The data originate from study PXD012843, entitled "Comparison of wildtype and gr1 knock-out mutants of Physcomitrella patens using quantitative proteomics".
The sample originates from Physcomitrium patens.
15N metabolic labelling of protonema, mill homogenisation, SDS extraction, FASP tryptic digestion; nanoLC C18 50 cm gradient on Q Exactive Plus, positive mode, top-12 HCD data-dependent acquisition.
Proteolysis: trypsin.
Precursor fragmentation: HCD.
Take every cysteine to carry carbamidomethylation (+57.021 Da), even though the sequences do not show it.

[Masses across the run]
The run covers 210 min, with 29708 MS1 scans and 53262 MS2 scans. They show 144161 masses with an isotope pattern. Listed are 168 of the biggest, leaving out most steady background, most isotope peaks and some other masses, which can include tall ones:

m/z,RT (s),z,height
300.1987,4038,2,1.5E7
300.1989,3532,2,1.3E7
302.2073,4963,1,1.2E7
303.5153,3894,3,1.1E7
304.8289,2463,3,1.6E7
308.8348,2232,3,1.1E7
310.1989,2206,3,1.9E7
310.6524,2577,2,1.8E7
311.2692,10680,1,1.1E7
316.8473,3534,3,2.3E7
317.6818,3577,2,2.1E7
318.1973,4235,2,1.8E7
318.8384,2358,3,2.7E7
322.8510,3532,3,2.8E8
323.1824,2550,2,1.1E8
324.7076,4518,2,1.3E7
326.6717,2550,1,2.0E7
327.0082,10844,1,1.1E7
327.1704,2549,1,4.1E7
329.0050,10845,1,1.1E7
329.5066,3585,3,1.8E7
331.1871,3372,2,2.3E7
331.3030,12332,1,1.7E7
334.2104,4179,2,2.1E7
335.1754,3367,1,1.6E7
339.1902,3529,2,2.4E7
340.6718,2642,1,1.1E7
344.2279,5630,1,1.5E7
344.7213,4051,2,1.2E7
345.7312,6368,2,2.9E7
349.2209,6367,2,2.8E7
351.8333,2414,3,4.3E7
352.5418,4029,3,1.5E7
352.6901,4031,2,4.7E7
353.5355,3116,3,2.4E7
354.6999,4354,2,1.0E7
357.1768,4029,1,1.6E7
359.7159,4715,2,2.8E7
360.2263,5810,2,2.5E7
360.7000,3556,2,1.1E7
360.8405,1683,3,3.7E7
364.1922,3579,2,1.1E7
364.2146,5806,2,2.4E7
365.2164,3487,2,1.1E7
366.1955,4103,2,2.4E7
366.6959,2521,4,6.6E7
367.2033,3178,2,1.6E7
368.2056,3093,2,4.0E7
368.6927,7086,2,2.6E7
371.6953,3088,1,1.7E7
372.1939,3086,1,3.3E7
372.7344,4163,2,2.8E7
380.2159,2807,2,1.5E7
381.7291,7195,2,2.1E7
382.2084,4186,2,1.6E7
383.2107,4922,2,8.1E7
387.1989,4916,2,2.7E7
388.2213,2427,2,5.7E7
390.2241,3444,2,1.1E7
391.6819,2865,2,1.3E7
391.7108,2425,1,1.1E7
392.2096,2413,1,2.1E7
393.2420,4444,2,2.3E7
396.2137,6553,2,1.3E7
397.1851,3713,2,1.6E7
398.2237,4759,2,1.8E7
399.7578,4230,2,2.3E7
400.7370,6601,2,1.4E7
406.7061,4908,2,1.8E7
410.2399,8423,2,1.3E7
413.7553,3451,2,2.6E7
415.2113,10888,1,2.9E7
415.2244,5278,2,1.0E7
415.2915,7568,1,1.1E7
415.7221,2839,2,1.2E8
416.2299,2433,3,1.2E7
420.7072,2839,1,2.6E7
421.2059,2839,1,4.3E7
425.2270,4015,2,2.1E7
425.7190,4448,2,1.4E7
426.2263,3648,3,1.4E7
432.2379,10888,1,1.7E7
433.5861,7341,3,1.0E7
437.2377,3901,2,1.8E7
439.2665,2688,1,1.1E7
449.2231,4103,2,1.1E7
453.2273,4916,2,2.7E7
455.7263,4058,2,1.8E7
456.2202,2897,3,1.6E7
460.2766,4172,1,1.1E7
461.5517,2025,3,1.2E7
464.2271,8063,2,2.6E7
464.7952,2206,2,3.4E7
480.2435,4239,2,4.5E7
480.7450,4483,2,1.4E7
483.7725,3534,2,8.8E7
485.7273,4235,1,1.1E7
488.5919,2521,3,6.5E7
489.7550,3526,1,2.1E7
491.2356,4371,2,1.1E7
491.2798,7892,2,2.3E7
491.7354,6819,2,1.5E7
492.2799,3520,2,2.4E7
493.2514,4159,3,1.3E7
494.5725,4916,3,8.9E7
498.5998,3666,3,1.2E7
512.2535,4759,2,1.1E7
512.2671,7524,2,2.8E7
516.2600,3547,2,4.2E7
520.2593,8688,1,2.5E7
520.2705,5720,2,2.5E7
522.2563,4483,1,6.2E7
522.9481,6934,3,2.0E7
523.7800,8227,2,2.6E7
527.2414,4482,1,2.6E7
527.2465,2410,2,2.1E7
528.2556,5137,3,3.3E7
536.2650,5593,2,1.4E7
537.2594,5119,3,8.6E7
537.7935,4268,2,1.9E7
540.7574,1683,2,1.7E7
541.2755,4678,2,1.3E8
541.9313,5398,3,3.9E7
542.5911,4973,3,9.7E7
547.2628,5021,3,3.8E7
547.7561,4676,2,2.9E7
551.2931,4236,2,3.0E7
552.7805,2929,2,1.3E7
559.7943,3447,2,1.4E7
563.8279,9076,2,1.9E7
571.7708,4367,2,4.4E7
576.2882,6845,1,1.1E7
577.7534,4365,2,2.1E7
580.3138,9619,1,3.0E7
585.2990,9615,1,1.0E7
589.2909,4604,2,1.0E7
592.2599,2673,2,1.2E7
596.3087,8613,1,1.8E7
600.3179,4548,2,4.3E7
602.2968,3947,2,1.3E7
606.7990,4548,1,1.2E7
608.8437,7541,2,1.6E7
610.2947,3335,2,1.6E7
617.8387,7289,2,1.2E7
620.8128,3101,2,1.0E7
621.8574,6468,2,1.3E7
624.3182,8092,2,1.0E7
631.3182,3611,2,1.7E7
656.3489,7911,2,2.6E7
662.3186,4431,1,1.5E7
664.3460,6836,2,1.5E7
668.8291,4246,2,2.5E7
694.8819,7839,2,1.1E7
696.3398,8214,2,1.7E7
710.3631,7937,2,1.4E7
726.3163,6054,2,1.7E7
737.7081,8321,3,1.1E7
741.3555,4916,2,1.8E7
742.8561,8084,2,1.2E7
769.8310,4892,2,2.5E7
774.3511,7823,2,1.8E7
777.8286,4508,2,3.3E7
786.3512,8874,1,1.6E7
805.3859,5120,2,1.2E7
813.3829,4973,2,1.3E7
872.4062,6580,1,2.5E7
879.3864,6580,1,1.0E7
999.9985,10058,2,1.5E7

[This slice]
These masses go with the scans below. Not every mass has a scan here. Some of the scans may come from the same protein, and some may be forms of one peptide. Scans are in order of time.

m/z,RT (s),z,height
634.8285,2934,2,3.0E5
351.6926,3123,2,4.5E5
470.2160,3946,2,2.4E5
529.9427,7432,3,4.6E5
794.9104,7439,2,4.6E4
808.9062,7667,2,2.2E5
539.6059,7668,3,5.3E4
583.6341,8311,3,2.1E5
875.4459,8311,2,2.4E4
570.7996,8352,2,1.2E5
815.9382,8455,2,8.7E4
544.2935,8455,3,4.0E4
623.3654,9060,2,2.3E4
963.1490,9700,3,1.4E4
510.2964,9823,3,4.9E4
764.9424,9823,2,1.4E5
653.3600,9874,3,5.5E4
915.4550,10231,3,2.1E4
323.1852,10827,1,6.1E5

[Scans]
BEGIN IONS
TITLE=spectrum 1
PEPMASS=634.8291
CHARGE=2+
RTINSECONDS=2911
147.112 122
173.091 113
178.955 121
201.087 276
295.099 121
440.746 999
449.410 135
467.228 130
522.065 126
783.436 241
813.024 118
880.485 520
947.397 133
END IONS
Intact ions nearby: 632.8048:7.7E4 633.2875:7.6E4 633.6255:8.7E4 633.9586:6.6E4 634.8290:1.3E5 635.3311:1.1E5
Sequence: AETSPPSGQPAVK (very likely, 90%)
Source protein: PDZ domain-containing protein (LOC112272708, A0A2K1IYJ7)
Matched peaks:
  147.11 y1+
  173.09 a2+
  201.09 b2+
  440.75 y9++
  783.44 y8+
  880.49 y9+

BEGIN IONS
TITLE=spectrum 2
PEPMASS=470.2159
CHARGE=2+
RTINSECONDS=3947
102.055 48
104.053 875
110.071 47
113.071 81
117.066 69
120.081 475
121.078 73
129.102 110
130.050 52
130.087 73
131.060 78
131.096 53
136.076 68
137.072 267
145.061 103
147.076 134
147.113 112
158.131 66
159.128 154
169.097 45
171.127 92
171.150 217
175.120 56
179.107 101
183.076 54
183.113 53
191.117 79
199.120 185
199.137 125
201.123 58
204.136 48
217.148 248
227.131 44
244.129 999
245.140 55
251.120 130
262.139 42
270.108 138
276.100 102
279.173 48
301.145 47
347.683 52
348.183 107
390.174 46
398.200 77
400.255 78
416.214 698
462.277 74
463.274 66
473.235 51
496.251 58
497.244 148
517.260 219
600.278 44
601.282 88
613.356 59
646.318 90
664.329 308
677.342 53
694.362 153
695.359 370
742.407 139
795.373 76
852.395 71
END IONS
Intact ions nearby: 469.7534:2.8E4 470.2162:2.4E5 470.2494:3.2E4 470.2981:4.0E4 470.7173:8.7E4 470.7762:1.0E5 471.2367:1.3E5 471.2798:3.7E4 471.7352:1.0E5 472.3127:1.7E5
Sequence: SGMFTPGDK (near certain, 99%)
Source protein: PDZ domain-containing protein (LOC112272708, A0A2K1IYJ7)
Matched peaks:
  104.05 imm M
  117.07 a2+
  120.08 imm F
  129.10 y1-H2O+
  130.09 y1-NH3+
  145.06 b2+
  147.11 y1+
  244.13 y2-H2O+
  262.14 y2+
  270.11 internal PGD
  276.10 b3+
  301.15 y3-H2O+
  398.20 y4-H2O+
  416.21 y4+
  517.26 y5+
  646.32 y6-H2O+
  664.33 y6+
  795.37 y7+
  852.40 y8+

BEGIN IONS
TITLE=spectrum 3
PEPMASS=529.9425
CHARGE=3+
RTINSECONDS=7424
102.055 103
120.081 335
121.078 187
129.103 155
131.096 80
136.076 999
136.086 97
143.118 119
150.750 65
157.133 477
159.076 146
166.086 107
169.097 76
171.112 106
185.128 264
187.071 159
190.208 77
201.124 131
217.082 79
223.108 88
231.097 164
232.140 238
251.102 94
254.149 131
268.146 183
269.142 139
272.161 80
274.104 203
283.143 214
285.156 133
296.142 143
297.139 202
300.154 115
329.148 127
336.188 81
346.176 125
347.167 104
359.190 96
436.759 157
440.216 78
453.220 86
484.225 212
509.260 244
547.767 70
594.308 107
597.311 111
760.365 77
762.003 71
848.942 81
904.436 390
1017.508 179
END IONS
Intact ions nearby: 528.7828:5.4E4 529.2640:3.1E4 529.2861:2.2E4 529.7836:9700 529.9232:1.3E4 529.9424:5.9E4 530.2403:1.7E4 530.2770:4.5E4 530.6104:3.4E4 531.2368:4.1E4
Sequence: IASEGLIGSYIHDGR (near certain, 99%)
Source protein: Elongation factor Ts, mitochondrial (EFTS, A0A7I4DAG0)
Matched peaks:
  102.06 imm E
  136.08 imm Y
  143.12 internal GL-CO
  157.13 a2+
  159.08 internal AS
  171.11 internal GL
  185.13 b2+
  187.07 internal EG
  217.08 internal SE
  223.11 internal SY-CO
  232.14 y2+
  251.10 internal SY
  254.15 b3-H2O+
  272.16 b3+
  274.10 internal SEG
  300.15 internal EGL
  347.17 y3+
  440.22 b5-H2O+
  484.23 y4+
  509.26 y9++
  594.31 y11++
  597.31 y5+
  760.37 y6+
  904.44 y8+
  1017.51 y9+

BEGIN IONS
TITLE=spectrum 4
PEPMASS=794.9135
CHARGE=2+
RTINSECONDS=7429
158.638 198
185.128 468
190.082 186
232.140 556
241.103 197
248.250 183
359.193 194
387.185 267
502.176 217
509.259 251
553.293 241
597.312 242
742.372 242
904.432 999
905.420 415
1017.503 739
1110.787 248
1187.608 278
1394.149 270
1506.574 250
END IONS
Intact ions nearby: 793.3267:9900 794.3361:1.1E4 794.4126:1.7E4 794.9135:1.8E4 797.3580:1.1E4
Sequence: IASEGLIGSYIHDGR with an M+1 precursor (very likely, 90%)
Source protein: Elongation factor Ts, mitochondrial (EFTS, A0A7I4DAG0)
Matched peaks:
  185.13 b2+
  232.14 y2+
  387.19 internal SEGL
  509.26 y9++
  553.29 b6-H2O+
  597.31 y5+
  742.37 y6-H2O+
  904.43 y8+
  1017.50 y9+
  1187.61 y11+

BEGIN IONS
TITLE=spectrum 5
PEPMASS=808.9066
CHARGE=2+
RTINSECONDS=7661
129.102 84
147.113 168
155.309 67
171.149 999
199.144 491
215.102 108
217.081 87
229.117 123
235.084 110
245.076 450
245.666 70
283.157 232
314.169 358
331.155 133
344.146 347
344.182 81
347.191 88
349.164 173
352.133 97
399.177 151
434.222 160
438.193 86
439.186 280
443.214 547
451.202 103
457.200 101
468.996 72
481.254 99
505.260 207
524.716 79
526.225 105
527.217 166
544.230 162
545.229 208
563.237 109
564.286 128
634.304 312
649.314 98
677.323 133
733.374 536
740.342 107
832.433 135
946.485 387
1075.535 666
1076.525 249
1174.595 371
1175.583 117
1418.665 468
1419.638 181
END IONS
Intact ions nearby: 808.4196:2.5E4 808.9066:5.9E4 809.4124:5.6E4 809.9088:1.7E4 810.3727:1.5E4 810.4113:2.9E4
Sequence: VVDEVENVVEASAEK (near certain, 99%)
Source protein: Elongation factor Ts, mitochondrial (EFTS, A0A7I4DAG0)
Matched peaks:
  129.10 y1-H2O+
  147.11 y1+
  171.15 a2+
  199.14 b2+
  215.10 internal VD
  217.08 internal DE-CO
  229.12 internal EV
  245.08 internal DE
  314.17 b3+
  344.15 internal VDE
  347.19 y3+
  434.22 y4+
  443.21 b4+
  505.26 y5+
  634.30 y6+
  733.37 y7+
  832.43 y8+
  946.49 y9+
  1075.54 y10+
  1174.60 y11+
  1418.67 y13+

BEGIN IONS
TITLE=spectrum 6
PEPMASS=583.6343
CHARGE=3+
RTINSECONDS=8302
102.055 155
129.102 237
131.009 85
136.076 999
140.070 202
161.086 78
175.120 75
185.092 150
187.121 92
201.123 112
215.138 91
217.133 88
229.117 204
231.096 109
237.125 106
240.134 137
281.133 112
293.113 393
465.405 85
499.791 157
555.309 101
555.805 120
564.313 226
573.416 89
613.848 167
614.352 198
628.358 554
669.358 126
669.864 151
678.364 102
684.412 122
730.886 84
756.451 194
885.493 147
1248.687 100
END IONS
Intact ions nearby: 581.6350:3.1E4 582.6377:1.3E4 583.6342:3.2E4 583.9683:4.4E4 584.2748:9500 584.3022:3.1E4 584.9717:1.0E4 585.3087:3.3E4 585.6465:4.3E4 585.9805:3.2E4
Sequence: ETYEVELEKPWGLR (near certain, 99%)
Source protein: PDZ domain-containing protein (LOC112272708, A0A2K1IYJ7)
Matched peaks:
  102.06 a1+
  136.08 imm Y
  175.12 y1+
  201.12 internal EV-CO
  229.12 internal EV
  231.10 b2+
  293.11 internal YE
  499.79 y8++
  555.31 y9-H2O++
  555.81 y9-NH3++
  564.31 y9++
  613.85 y10++
  614.35 y10++ M+1
  628.36 y5+
  669.36 y11-H2O++
  669.86 y11-NH3++
  678.36 y11++
  756.45 y6+
  885.49 y7+

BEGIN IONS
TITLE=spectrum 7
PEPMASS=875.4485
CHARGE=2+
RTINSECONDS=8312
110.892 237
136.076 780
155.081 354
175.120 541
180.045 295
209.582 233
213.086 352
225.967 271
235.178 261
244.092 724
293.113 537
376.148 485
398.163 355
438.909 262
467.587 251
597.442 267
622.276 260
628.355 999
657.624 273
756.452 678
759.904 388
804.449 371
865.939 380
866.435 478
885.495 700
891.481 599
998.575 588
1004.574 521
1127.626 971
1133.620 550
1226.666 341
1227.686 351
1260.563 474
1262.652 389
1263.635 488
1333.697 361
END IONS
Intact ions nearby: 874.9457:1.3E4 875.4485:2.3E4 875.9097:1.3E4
Sequence: ETYEVELEKPWGLR with an M+1 precursor (near certain, 99%)
Source protein: PDZ domain-containing protein (LOC112272708, A0A2K1IYJ7)
Matched peaks:
  136.08 imm Y
  175.12 y1+
  213.09 b2-H2O+
  293.11 internal YE
  376.15 b3-H2O+
  622.28 b5+
  628.36 y5+
  756.45 y6+
  759.90 y12++
  865.94 parent-H2O++
  866.44 parent-NH3++
  885.50 y7+
  998.58 y8+
  1127.63 y9+
  1226.67 y10+

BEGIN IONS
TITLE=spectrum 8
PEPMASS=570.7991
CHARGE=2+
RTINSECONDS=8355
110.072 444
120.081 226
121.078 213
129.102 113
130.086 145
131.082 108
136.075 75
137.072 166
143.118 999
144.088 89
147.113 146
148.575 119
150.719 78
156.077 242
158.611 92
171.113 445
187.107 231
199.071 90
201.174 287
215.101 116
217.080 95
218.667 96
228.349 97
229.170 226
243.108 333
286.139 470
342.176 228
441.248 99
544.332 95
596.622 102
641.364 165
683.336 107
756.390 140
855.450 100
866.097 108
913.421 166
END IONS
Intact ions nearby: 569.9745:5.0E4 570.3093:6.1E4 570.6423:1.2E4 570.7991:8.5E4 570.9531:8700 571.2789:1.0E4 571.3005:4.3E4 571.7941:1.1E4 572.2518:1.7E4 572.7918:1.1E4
Sequence: GLDVDSLVVSH (near certain, 99%)
Source protein: Uncharacterized protein (LOC112293708, A9RQX8)
Matched peaks:
  110.07 imm H
  143.12 a2+
  156.08 y1+
  171.11 b2+
  187.11 internal VS
  215.10 internal DV
  243.11 y2+
  286.14 b3+
  342.18 y3+
  441.25 y4+
  641.36 y6+
  756.39 y7+
  855.45 y8+

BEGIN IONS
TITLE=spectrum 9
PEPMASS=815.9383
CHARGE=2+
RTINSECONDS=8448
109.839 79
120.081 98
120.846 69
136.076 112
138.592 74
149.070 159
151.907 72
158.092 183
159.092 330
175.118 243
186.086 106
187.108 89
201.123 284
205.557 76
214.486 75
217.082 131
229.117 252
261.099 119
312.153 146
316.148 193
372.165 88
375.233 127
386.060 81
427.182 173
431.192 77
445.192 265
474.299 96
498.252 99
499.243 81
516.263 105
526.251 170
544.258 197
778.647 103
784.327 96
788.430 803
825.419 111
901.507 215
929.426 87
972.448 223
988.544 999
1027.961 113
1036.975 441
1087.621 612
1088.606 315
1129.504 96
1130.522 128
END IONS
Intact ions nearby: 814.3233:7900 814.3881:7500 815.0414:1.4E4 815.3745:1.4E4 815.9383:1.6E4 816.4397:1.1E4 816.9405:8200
Sequence: EVTDVVSIGQEVTVR (near certain, 99%)
Source protein: Elongation factor Ts, mitochondrial (EFTS, A0A7I4DAG0)
Matched peaks:
  158.09 y1-NH3+
  175.12 y1+
  186.09 internal GQ
  187.11 internal VS
  201.12 a2+
  217.08 internal TD
  229.12 b2+
  312.15 b3-H2O+
  316.15 internal VTD
  375.23 y3+
  427.18 b4-H2O+
  445.19 b4+
  474.30 y4+
  516.26 a5+
  526.25 b5-H2O+
  544.26 b5+
  788.43 y7+
  901.51 y8+
  988.54 y9+
  1087.62 y10+

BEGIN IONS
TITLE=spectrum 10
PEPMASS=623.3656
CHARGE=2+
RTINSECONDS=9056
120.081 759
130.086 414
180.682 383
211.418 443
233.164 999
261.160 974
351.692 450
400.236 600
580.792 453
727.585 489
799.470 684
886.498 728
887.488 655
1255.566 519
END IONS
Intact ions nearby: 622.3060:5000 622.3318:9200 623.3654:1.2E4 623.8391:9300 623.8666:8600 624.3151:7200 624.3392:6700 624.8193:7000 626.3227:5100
Sequence: IFVSPVSDIIR (very likely, 90%)
Source protein: PII protein (PpGLB1, A0JC00)
Matched peaks:
  120.08 imm F
  233.16 a2+
  261.16 b2+
  400.24 y7++
  799.47 y7+
  886.50 y8+

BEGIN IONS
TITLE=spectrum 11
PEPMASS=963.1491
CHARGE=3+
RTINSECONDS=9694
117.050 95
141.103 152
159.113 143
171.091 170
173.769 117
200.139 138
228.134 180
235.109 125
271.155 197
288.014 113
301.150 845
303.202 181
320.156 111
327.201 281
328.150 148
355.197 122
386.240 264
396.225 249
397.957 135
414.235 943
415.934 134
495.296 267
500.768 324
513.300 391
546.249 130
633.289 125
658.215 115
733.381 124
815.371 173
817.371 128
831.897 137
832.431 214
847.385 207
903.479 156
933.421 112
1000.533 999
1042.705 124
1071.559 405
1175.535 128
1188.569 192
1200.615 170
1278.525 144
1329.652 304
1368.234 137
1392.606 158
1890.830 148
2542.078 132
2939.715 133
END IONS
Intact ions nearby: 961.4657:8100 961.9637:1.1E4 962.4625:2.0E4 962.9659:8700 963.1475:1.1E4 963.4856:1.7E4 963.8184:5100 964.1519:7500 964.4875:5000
Sequence: SVNLVPETFASVDAQEEAPAVEETAGVK (very likely, 90%)
Source protein: Elongation factor Ts, mitochondrial (EFTS, A0A7I4DAG0)
Matched peaks:
  159.11 a2+
  200.14 internal NL-CO
  228.13 internal NL
  301.15 b3+
  303.20 y3+
  327.20 internal VNL
  328.15 internal PET
  386.24 a4+
  396.23 b4-H2O+
  414.24 b4+
  495.30 b5-H2O+
  500.77 y10++
  513.30 b5+
  633.29 internal PETFAS
  733.38 y7+
  832.43 y8+
  903.48 y9+
  1000.53 y10+
  1071.56 y11+
  1200.62 y12+
  1329.65 y13+

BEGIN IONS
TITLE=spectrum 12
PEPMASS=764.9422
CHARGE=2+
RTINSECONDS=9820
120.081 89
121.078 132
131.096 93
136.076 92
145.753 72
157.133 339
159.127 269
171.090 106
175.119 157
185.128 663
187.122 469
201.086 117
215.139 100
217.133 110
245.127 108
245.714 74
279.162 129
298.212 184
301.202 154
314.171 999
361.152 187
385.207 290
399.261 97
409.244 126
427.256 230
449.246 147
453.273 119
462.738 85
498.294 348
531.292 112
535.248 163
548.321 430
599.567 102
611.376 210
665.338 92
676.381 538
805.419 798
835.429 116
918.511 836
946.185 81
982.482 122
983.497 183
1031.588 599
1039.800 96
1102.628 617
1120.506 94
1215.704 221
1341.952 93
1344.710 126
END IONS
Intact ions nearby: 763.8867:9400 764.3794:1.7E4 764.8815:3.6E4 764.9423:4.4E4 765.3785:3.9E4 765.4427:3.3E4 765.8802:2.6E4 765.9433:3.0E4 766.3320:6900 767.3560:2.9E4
Sequence: LAELALLEQPYIR (near certain, 99%)
Source protein: Elongation factor Ts, mitochondrial (EFTS, A0A7I4DAG0)
Matched peaks:
  136.08 imm Y
  157.13 a2+
  175.12 y1+
  185.13 b2+
  201.09 internal AE
  298.21 internal LAL
  314.17 b3+
  385.21 internal AELA
  399.26 a4+
  409.24 b4-H2O+
  427.26 b4+
  498.29 b5+
  531.29 y4-NH3+
  548.32 y4+
  611.38 b6+
  676.38 y5+
  805.42 y6+
  918.51 y7+
  1031.59 y8+
  1102.63 y9+
  1215.70 y10+

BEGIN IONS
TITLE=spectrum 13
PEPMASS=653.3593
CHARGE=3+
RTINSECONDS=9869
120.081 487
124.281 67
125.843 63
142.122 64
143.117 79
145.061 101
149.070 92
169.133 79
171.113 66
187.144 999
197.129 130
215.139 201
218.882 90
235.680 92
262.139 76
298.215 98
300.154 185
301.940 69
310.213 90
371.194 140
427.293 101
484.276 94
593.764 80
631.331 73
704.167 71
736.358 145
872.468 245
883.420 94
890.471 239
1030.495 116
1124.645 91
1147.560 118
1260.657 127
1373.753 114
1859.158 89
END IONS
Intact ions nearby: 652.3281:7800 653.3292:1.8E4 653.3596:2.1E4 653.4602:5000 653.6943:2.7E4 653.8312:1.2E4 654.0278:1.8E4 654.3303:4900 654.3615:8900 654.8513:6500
Sequence: TLGELALLEQPFIRDDK (very likely, 90%)
Source protein: Elongation factor Ts, mitochondrial (EFTS, A0A7I4DAG0)
Matched peaks:
  120.08 imm F
  143.12 internal LG-CO
  171.11 internal LG
  187.14 a2+
  197.13 b2-H2O+
  215.14 b2+
  262.14 y2+
  298.22 internal LAL
  300.15 internal LGE
  371.19 internal LEQ
  484.28 internal LLEQ
  872.47 y15++
  890.47 y7+
  1260.66 y10+
  1373.75 y11+

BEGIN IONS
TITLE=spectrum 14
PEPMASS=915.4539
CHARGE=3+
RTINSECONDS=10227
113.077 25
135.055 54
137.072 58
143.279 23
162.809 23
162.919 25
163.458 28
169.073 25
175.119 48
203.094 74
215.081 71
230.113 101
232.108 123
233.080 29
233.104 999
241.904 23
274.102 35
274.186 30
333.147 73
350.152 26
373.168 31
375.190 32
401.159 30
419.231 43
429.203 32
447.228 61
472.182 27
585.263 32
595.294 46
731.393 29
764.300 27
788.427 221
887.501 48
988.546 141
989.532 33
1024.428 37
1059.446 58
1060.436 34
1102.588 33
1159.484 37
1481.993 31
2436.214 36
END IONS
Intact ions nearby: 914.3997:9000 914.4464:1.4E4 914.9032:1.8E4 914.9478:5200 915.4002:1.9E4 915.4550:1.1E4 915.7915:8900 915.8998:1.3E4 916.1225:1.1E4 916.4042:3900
Sequence: GSEVTEGGENVPMENLLTVGQEVTVR (very likely, 90%)
Source protein: Elongation factor Ts, mitochondrial (EFTS, A0A7I4DAG0)
Matched peaks:
  175.12 y1+
  274.10 b3+
  274.19 y2+
  373.17 b4+
  472.18 internal PMEN
  731.39 y6+
  788.43 y7+
  887.50 y8+
  988.55 y9+
  1059.45 b11+

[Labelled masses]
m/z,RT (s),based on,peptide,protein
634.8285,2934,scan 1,AETSPPSGQPAVK,PDZ domain-containing protein (A0A2K1IYJ7)
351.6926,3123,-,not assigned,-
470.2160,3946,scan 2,SGMFTPGDK,PDZ domain-containing protein (A0A2K1IYJ7)
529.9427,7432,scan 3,IASEGLIGSYIHDGR,EFTS
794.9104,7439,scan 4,IASEGLIGSYIHDGR with an M+1 precursor,EFTS
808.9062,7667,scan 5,VVDEVENVVEASAEK,EFTS
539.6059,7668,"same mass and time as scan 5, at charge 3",VVDEVENVVEASAEK,EFTS
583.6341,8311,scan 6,ETYEVELEKPWGLR,PDZ domain-containing protein (A0A2K1IYJ7)
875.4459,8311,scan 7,ETYEVELEKPWGLR with an M+1 precursor,PDZ domain-containing protein (A0A2K1IYJ7)
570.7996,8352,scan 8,GLDVDSLVVSH,Uncharacterized protein (A9RQX8)
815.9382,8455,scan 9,EVTDVVSIGQEVTVR,EFTS
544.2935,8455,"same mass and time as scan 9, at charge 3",EVTDVVSIGQEVTVR,EFTS
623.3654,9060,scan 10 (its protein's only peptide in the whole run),IFVSPVSDIIR,PpGLB1 (rests on one peptide)
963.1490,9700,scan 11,SVNLVPETFASVDAQEEAPAVEETAGVK,EFTS
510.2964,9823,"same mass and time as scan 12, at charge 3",LAELALLEQPYIR,EFTS
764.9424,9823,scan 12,LAELALLEQPYIR,EFTS
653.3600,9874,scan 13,TLGELALLEQPFIRDDK,EFTS
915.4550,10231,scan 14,GSEVTEGGENVPMENLLTVGQEVTVR,EFTS
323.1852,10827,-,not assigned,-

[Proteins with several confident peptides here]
- Scans 1, 2, 6 and 7: 3 peptides of PDZ domain-containing protein (LOC112272708, A0A2K1IYJ7). These scans cover residues 76-102 and 125-133 of its 337 residues.
- Scans 3, 4, 5, 9, 11, 12, 13 and 14: 7 peptides of Elongation factor Ts, mitochondrial (EFTS, A0A7I4DAG0). These scans cover residues 176-190, 297-322, 366-393, 541-555, 745-757, 890-904 and 986-1002 of its 1053 residues.